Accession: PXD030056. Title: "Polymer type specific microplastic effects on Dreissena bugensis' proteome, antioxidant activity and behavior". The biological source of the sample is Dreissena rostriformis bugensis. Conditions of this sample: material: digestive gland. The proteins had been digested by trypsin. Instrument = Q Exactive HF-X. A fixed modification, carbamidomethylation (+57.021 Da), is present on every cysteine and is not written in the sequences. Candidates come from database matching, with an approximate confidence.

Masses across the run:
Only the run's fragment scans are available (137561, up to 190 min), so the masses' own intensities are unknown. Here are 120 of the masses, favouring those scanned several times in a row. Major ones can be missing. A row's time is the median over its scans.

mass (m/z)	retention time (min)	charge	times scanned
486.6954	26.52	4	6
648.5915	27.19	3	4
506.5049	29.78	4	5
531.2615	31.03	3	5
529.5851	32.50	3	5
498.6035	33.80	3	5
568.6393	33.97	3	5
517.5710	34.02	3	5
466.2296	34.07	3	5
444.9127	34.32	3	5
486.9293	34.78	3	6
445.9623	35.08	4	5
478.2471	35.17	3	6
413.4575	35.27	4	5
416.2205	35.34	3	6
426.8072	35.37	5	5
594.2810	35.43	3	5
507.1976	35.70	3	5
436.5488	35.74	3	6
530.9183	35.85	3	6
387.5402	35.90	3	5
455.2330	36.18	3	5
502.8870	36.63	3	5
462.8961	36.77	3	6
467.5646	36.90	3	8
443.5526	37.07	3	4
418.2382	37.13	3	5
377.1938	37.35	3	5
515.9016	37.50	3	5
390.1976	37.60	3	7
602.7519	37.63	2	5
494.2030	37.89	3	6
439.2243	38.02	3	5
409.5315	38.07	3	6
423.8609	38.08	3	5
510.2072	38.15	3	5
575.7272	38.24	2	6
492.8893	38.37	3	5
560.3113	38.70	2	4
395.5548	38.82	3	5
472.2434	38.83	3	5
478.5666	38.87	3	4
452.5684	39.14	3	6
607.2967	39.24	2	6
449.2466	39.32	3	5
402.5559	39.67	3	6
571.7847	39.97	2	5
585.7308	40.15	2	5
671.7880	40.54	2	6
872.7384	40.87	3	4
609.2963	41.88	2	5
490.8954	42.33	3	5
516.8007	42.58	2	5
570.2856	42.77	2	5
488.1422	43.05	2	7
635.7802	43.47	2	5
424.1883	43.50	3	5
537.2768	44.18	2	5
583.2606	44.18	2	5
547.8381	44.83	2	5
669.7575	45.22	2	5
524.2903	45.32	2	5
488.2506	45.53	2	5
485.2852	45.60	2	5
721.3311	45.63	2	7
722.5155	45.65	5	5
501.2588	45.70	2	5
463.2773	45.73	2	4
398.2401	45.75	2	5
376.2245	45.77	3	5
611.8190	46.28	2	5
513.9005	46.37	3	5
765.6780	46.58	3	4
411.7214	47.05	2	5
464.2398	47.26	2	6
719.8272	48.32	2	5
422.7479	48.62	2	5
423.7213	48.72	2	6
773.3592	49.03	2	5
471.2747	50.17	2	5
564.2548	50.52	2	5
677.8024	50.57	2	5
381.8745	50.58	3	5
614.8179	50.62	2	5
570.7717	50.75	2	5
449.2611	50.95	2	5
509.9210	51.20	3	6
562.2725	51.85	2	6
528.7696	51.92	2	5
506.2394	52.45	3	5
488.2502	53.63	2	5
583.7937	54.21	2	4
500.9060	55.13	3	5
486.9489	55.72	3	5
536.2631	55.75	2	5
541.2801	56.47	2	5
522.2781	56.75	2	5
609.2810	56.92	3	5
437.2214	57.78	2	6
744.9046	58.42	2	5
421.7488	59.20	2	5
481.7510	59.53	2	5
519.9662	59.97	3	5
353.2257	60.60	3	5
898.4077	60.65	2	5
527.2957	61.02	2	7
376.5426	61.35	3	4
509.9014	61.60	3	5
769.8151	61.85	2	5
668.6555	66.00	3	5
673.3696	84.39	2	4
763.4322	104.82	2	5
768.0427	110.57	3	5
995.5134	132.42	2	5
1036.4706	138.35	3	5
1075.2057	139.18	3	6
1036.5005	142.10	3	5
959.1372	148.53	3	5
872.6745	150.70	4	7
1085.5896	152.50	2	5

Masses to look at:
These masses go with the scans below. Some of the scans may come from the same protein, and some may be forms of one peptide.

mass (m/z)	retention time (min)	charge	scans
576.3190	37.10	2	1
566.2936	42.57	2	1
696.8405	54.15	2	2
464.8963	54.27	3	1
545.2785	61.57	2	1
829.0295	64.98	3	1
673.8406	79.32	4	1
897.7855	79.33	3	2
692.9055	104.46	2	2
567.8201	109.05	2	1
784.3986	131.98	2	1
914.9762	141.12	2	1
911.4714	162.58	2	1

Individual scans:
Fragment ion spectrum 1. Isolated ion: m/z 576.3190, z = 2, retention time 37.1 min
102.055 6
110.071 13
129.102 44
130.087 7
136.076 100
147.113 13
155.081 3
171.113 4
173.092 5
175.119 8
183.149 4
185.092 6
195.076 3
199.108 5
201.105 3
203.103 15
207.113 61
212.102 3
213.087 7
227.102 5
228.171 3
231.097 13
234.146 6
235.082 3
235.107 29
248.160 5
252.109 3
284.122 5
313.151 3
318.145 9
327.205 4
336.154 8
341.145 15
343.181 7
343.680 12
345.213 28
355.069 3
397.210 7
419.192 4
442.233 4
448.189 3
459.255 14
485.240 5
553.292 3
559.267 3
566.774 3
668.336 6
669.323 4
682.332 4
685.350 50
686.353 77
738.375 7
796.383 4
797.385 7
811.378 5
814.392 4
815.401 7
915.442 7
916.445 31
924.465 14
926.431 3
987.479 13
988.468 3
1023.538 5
Proposed peptide: KVIEEGVYSK
Match confidence: 99%
Annotated peaks: 136.08 immonium Y, 129.10 y(1)-H2O, 924.47 y(8), 147.11 y(1), 397.21 y(3), 130.09 y(1)-NH3, 234.15 y(2), 102.06 immonium E, 811.38 y(7), 1023.54 y(9), 682.33 y(6), 228.17 b(2), 553.29 y(5)
Probable second peptide in the scan: YATEPENPTK, 2+, precursor 575.27. Ions: 235.11 b(2), 248.16 y(2), 336.15 b(3), 345.21 y(3), 459.26 y(4), 685.35 y(6), 814.39 y(7), 915.44 y(8)

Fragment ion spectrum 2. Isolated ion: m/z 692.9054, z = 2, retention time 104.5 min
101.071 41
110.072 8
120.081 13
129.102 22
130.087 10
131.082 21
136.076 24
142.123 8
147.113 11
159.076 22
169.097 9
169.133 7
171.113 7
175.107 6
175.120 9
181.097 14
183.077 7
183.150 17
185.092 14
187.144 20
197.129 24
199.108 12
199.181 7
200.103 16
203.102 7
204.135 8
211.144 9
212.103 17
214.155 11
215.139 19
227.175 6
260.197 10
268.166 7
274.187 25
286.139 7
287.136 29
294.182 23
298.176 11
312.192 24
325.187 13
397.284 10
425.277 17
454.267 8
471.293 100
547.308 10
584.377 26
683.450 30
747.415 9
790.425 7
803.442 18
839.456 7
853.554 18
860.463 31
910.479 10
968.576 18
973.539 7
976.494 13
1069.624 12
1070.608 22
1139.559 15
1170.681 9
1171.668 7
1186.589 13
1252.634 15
Proposed peptide: LTTTDGIVLPNLK
Match confidence: 99%
Annotated peaks: 471.29 y(4), 683.45 y(6), 584.38 y(5), 197.13 b(2)-H2O, 129.10 y(1)-H2O, 187.14 a(2), 215.14 b(2), 853.55 y(8), 968.58 y(9), 325.19 internal-LPN, 1069.62 y(10), 298.18 b(3)-H2O, 147.11 y(1), 260.20 y(2), 130.09 y(1)-NH3, 1170.68 y(11), 454.27 y(4)-NH3, 286.14 internal-DGI

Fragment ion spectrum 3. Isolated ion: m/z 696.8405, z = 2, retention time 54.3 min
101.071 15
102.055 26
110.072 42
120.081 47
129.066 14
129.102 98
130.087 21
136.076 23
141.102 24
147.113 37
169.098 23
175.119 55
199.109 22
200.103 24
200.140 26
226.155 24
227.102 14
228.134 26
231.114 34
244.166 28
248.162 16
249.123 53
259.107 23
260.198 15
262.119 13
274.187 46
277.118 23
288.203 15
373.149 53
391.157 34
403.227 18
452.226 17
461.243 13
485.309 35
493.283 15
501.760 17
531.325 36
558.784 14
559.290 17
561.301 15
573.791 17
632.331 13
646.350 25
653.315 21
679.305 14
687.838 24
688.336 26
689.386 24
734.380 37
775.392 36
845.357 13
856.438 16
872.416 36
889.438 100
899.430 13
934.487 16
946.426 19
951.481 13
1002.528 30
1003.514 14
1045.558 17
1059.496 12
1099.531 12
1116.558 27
Proposed peptide: EFNINEDKEVR
Match confidence: 99%
Annotated peaks: 889.44 y(7), 175.12 y(1), 373.15 b(3)-H2O, 249.12 a(2), 120.08 immonium F, 274.19 y(2), 872.42 y(7)-NH3, 531.33 y(4), 775.39 y(6), 391.16 b(3), 1002.53 y(8), 1116.56 y(9), 688.34 p-NH3++, 200.14 internal-NI-CO, 228.13 internal-NI, 102.06 a(1), 646.35 y(5), 687.84 p-H2O++, 277.12 b(2), 259.11 b(2)-H2O, 403.23 y(3), 501.76 y(8)++, 559.29 y(9)++ iso1, 558.78 y(9)++, 262.12 internal-FN, 1099.53 y(9)-NH3

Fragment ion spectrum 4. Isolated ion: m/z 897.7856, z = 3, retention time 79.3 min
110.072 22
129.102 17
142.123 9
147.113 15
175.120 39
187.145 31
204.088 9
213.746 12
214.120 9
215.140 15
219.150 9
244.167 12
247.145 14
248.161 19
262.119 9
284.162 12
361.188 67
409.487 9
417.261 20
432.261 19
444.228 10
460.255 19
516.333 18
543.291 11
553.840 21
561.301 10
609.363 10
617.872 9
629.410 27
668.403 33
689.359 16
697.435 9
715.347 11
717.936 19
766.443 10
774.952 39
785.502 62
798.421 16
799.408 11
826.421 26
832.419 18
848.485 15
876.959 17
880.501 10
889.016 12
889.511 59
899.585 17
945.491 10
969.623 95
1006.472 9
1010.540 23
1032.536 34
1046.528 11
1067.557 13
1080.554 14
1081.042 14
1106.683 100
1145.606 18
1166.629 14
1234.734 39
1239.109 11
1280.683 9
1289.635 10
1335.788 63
Proposed peptide: ITSTEGVNHPMLEHLSINNNEITK
Match confidence: 90%
Annotated peaks: 1032.54 y(9), 187.15 a(2), 110.07 immonium H, 248.16 y(2), 832.42 y(7), 129.10 y(1)-H2O, 876.96 y(15)++, 215.14 b(2), 147.11 y(1), 1080.55 y(19)++, 284.16 b(3)-H2O, 1239.11 y(22)++, 1289.64 y(23)++
Probable second peptide in the scan: VFNVTQHALGVIVNKR, 2+, precursor 898.02. Ions: 175.12 y(1), 247.15 b(2), 361.19 b(3), 417.26 y(3), 460.26 b(4), 561.30 b(5), 629.41 y(5), 689.36 b(6), 785.50 y(7), 826.42 b(7), 969.62 y(9), 1010.54 b(9), 1106.68 y(10), 1166.63 b(11), 1234.73 y(11), 1335.79 y(12)

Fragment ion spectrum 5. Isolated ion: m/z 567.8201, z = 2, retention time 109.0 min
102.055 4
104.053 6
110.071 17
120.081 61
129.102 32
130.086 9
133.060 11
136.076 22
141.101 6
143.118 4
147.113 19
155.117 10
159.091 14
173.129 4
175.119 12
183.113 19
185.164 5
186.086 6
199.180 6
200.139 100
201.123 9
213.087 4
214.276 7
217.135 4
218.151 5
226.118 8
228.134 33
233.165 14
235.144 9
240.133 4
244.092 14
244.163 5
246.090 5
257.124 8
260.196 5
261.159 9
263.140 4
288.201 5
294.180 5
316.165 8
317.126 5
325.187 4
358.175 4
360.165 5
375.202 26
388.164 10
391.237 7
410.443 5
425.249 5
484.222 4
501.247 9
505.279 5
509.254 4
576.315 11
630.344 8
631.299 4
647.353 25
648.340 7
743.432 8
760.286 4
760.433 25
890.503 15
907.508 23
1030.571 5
Proposed peptide: NLFLAANMIK
Match confidence: 99%
Annotated peaks: 200.14 a(2), 120.08 immonium F, 228.13 b(2), 129.10 y(1)-H2O, 375.20 b(3), 647.35 y(6), 760.43 y(7), 907.51 y(8), 147.11 y(1), 233.17 internal-LF-CO, 576.32 y(5), 388.16 internal-AANM, 261.16 internal-LF, 130.09 y(1)-NH3, 257.12 internal-AAN, 391.24 y(3), 186.09 internal-AN, 104.05 immonium M, 317.13 internal-ANM, 246.09 internal-NM, 260.20 y(2), 505.28 y(4), 358.18 b(3)-NH3

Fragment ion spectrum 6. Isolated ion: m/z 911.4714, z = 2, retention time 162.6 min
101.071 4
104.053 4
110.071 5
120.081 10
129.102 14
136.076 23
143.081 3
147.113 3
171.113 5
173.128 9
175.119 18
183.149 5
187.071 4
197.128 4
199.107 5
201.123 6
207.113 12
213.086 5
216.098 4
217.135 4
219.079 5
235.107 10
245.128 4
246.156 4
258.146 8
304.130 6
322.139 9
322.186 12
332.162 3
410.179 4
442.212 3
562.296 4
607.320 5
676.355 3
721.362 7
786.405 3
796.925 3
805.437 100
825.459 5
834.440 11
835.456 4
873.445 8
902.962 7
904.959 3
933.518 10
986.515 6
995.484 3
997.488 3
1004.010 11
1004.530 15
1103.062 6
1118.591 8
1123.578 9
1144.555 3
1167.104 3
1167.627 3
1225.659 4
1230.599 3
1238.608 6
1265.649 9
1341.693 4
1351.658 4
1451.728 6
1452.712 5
Proposed peptide: none found

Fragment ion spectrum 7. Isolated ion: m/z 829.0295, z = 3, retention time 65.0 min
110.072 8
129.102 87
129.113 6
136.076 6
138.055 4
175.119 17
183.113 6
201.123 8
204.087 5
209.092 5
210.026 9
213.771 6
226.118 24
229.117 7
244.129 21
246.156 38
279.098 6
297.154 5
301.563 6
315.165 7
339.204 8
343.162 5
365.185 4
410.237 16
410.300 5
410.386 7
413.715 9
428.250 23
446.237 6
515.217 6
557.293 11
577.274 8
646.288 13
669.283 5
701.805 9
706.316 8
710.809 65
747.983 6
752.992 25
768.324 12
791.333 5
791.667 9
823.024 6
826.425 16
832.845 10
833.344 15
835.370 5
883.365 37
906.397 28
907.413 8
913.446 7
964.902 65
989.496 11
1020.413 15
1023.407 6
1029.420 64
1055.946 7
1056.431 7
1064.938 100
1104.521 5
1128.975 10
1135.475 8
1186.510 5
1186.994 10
Proposed peptide: LDKAEYTEDERNDAEEMAEAR
Match confidence: 99%
Annotated peaks: 1064.94 y(18)++, 964.90 y(16)++, 710.81 y(12)++, 1029.42 y(17)++, 246.16 y(2), 883.37 y(15)++, 906.40 y(8), 752.99 y(19)+++, 428.25 b(4), 244.13 internal-DK, 175.12 y(1), 410.24 b(4)-H2O, 833.34 y(14)++ iso1, 646.29 y(11)++, 768.32 y(13)++, 557.29 b(5), 1128.98 y(19)++, 832.85 y(14)++, 701.81 y(12)-H2O++, 791.67 y(20)+++ iso1, 339.20 b(3)-H2O, 706.32 y(6), 577.27 y(5), 201.12 a(2), 1135.48 y(10), 1056.43 y(18)-NH3++, 1055.95 b(18)++, 315.17 internal-DKA, 229.12 b(2), 515.22 internal-DERN, 129.11 immonium R, 823.02 p-H2O+++, 446.24 y(4), 136.08 immonium Y, 835.37 y(7), 1186.51 y(20)++, 791.33 y(20)+++

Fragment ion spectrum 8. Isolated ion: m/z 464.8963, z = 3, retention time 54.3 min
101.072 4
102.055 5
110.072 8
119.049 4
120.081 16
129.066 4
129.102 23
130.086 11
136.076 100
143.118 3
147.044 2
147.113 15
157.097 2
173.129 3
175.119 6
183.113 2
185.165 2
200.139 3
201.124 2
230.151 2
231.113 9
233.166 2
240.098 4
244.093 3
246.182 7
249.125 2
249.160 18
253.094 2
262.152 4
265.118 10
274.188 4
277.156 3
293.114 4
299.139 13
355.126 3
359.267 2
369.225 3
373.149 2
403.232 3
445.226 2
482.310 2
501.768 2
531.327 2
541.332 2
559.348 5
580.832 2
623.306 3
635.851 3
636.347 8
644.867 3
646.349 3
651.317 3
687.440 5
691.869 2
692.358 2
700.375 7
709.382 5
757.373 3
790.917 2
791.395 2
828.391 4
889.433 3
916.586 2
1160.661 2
The same neutral mass as scan 3, at another charge and at about the same time. The peaks in common include scan 3's y(1), y(2), y(3), y(4), y(5), y(7) and y(8)++.
Proposed peptide: EFNINEDKEVR
Match confidence: 90%
Annotated peaks: 120.08 immonium F, 175.12 y(1), 102.06 a(1), 274.19 y(2), 889.43 y(7), 646.35 y(5), 403.23 y(3), 445.23 y(7)++, 249.13 a(2), 373.15 b(3)-H2O, 501.77 y(8)++, 531.33 y(4)

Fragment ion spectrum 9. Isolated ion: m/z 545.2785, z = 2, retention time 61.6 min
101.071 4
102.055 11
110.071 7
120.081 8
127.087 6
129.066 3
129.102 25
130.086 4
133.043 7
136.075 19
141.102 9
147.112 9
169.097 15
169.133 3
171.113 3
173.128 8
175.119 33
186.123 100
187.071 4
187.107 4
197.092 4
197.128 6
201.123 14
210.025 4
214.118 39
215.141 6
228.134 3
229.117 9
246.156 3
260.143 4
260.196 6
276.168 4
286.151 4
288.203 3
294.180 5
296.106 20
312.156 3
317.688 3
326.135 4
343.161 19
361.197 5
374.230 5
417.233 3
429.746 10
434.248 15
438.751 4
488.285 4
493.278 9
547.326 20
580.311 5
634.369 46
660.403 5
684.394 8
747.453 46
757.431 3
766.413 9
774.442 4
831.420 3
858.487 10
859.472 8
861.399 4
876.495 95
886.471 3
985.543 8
Proposed peptide: ADENLLTSAR
Match confidence: 90%
Annotated peaks: 175.12 y(1), 102.06 immonium E, 660.40 y(6), 774.44 y(7), 187.07 b(2), 246.16 y(2), 886.47 y(8)-NH3

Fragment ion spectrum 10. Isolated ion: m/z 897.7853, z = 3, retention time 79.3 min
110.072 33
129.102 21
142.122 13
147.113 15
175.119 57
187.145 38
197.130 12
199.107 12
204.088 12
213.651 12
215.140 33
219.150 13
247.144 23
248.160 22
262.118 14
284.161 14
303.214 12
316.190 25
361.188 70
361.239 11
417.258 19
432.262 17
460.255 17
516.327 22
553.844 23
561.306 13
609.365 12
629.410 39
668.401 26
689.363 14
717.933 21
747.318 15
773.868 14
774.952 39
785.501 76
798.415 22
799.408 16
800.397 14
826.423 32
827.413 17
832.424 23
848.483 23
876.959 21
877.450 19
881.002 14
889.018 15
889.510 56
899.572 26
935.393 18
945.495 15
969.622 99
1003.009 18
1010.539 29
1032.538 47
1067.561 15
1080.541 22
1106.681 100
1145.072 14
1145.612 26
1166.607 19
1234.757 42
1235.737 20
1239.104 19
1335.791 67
The same precursor as scan 4 and at about the same time. The peaks in common include that scan's b(2), y(1), y(2), y(7), y(9), y(15)++, y(19)++ and y(22)++.
Proposed peptide: ITSTEGVNHPMLEHLSINNNEITK
Match confidence: 90%
Annotated peaks: 1032.54 y(9), 187.15 a(2), 110.07 immonium H, 215.14 b(2), 1145.61 y(10), 832.42 y(7), 1080.54 y(19)++, 248.16 y(2), 129.10 y(1)-H2O, 876.96 y(15)++, 1239.10 y(22)++, 945.50 y(8), 147.11 y(1), 284.16 b(3)-H2O, 773.87 b(14)++, 1145.07 y(20)++, 197.13 b(2)-H2O, 361.24 y(3)
Probable second peptide in the scan: VFNVTQHALGVIVNKR, 2+, precursor 898.02. Ions: 175.12 y(1), 247.14 b(2), 303.21 y(2), 361.19 b(3), 417.26 y(3), 460.26 b(4), 516.33 y(4), 561.31 b(5), 629.41 y(5), 689.36 b(6), 785.50 y(7), 826.42 b(7), 969.62 y(9), 1010.54 b(9), 1067.56 b(10), 1106.68 y(10), 1335.79 y(12)

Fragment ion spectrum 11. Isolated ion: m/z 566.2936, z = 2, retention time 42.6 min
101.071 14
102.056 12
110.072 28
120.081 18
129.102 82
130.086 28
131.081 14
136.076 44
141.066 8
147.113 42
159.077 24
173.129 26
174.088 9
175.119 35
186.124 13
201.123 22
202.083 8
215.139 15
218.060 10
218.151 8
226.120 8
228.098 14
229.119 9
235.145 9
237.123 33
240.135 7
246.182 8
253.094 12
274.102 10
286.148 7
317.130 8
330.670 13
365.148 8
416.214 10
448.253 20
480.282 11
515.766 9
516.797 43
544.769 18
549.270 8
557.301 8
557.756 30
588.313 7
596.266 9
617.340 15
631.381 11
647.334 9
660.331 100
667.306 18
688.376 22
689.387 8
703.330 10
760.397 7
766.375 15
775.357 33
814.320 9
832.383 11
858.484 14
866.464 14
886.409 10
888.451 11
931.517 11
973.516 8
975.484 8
Proposed peptide: TGDGLAHAYVK
Match confidence: 99%
Annotated peaks: 129.10 y(1)-H2O, 136.08 immonium Y, 147.11 y(1), 110.07 immonium H, 130.09 y(1)-NH3, 159.08 b(2), 688.38 y(6), 617.34 y(5), 858.48 y(8), 131.08 a(2), 480.28 y(4), 274.10 b(3), 886.41 b(9), 515.77 y(10)++, 973.52 y(9), 246.18 y(2), 141.07 b(2)-H2O

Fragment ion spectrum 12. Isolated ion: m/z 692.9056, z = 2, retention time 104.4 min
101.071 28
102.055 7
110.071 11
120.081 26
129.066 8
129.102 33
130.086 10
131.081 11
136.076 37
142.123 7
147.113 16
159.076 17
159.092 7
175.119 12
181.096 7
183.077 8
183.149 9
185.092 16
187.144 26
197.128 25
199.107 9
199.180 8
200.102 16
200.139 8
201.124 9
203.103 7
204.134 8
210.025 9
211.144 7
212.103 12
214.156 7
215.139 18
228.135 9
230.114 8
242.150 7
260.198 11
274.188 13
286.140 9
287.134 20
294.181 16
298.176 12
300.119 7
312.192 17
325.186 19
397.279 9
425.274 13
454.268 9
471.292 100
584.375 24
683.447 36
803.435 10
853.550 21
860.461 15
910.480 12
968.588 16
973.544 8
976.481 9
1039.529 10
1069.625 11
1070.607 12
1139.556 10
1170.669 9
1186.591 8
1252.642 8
Same precursor as scan 2 and at about the same time. Recurring here: that scan's y(2), y(4), y(5), y(6), y(8), y(9), y(10) and y(11).
Proposed peptide: LTTTDGIVLPNLK
Match confidence: 99%
Annotated peaks: 471.29 y(4), 683.45 y(6), 129.10 y(1)-H2O, 187.14 a(2), 197.13 b(2)-H2O, 584.38 y(5), 853.55 y(8), 325.19 internal-LPN, 215.14 b(2), 147.11 y(1), 968.59 y(9), 298.18 b(3)-H2O, 260.20 y(2), 1069.63 y(10), 130.09 y(1)-NH3, 454.27 y(4)-NH3, 286.14 internal-DGI, 1170.67 y(11)

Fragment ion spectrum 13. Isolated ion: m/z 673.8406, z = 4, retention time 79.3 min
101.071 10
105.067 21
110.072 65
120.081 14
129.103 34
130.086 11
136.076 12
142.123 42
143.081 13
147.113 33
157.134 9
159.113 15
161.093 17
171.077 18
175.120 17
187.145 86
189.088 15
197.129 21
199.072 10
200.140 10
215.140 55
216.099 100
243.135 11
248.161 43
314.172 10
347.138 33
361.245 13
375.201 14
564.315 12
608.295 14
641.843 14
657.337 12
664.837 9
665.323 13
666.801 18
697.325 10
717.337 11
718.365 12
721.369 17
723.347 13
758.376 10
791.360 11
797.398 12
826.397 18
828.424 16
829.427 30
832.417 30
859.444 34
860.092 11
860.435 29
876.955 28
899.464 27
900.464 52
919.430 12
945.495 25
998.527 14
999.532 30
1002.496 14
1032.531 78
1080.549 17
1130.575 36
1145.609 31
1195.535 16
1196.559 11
Proposed peptide: ITSTEGVNHPMLEHLSINNNEITK via the M+1 peak
Match confidence: 99%
Annotated peaks: 187.15 a(2), 1032.53 y(9), 110.07 immonium H, 215.14 b(2), 248.16 y(2), 129.10 y(1)-H2O, 147.11 y(1), 1145.61 y(10), 832.42 y(7), 876.96 y(15)++, 945.50 y(8), 197.13 b(2)-H2O, 171.08 internal-TS-H2O, 161.09 internal-TS-CO, 721.37 internal-PMLEHL, 1080.55 y(19)++, 828.42 y(14)++, 189.09 internal-TS, 1002.50 y(17)++, 641.84 y(11)++, 361.25 y(3), 797.40 y(21)+++, 718.37 y(6), 243.14 internal-LE, 860.09 y(23)+++, 130.09 y(1)-NH3

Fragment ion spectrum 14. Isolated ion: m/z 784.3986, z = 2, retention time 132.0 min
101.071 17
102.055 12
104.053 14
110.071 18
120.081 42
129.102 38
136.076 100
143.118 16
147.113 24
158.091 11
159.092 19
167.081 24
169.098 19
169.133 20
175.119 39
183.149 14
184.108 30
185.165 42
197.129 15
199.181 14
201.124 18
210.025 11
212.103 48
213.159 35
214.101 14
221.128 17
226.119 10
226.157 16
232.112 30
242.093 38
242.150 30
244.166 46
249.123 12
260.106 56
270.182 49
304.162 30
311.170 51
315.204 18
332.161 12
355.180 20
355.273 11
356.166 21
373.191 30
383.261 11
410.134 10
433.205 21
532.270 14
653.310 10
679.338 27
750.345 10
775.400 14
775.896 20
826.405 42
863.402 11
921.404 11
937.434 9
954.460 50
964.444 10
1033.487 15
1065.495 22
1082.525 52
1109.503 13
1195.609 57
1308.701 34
Proposed peptide: QMILQQFFVEER
Match confidence: 99%
Annotated peaks: 1195.61 y(9), 260.11 b(2), 1082.53 y(8), 954.46 y(7), 826.41 y(6), 120.08 immonium F, 175.12 y(1), 242.09 b(2)-H2O, 1308.70 y(10), 232.11 a(2), 373.19 b(3), 242.15 internal-LQ, 304.16 y(2), 679.34 y(5), 1065.50 y(8)-NH3, 433.21 y(3), 356.17 b(3)-NH3, 775.90 p-NH3++, 355.18 b(3)-H2O, 101.07 a(1), 104.05 immonium M, 775.40 p-H2O++, 532.27 y(4), 102.06 immonium E, 158.09 y(1)-NH3, 937.43 y(7)-NH3

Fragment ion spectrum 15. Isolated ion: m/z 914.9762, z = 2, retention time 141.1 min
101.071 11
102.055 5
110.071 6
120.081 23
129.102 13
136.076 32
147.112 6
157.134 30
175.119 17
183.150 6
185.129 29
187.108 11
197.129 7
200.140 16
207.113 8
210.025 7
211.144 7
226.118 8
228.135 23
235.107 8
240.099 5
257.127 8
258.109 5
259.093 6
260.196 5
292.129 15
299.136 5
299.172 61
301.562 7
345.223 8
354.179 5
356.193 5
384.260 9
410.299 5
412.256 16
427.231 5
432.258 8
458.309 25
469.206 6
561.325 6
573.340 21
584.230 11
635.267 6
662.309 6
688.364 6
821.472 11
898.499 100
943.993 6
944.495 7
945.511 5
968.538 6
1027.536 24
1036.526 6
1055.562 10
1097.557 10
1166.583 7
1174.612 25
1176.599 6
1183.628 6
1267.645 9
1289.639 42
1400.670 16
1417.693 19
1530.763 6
Proposed peptide: ALNLQDFEPIDDLAVR
Match confidence: 99%
Annotated peaks: 898.50 y(8), 299.17 b(3), 1289.64 y(11), 157.13 a(2), 185.13 b(2), 1174.61 y(10), 458.31 y(4), 1027.54 y(9), 120.08 immonium F, 228.14 internal-LN, 573.34 y(5), 1417.69 y(12), 175.12 y(1), 412.26 b(4), 1400.67 y(12)-NH3, 200.14 internal-LN-CO, 101.07 immonium Q, 384.26 a(4), 345.22 y(3), 211.14 internal-PI, 183.15 internal-PI-CO, 688.36 y(6), 102.06 immonium E, 356.19 internal-NLQ

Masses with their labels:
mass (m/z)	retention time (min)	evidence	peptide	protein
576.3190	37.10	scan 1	KVIEEGVYSK	ubiquitinyl hydrolase 1 (A0A9D4GIZ0)
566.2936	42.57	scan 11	TGDGLAHAYVK	Leucine-rich repeat-containing protein 23 (A0A9D4GKR9)
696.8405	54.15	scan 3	EFNINEDKEVR	ubiquitinyl hydrolase 1 (A0A9D4GIZ0)
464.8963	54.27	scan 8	EFNINEDKEVR	ubiquitinyl hydrolase 1 (A0A9D4GIZ0)
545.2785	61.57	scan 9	ADENLLTSAR	Leucine-rich repeat-containing protein 23 (A0A9D4GKR9)
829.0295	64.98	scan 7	LDKAEYTEDERNDAEEMAEAR	Leucine-rich repeat-containing protein 23 (A0A9D4GKR9)
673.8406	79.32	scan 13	ITSTEGVNHPMLEHLSINNNEITK via the M+1 peak	Leucine-rich repeat-containing protein 23 (A0A9D4GKR9)
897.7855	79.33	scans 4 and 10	ITSTEGVNHPMLEHLSINNNEITK	Leucine-rich repeat-containing protein 23 (A0A9D4GKR9)
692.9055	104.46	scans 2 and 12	LTTTDGIVLPNLK	Leucine-rich repeat-containing protein 23 (A0A9D4GKR9)
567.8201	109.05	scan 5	NLFLAANMIK	Leucine-rich repeat-containing protein 23 (A0A9D4GKR9)
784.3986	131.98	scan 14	QMILQQFFVEER	Uncharacterized protein (A0A9D4H6B1)
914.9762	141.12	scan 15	ALNLQDFEPIDDLAVR	Uncharacterized protein (A0A9D4H6B1)
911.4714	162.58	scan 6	unknown	-

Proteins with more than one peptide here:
- Scans 1, 3 and 8: 2 peptides of ubiquitinyl hydrolase 1 (DPMN_117840, A0A9D4GIZ0, Dreissena polymorpha). These scans cover residues 119-128 and 171-181 of its 671 residues.
- Scans 2, 4, 5, 7, 9, 10, 11, 12 and 13: 6 peptides of Leucine-rich repeat-containing protein 23 (DPMN_118788, A0A9D4GKR9, Dreissena polymorpha). These scans cover residues 74-84, 131-140, 157-180, 202-224 and 313-333 of its 356 residues.
- Scans 14 and 15: 2 peptides of Uncharacterized protein (DPMN_129701, A0A9D4H6B1, Dreissena polymorpha). These scans cover residues 163-174 and 390-405 of its 803 residues.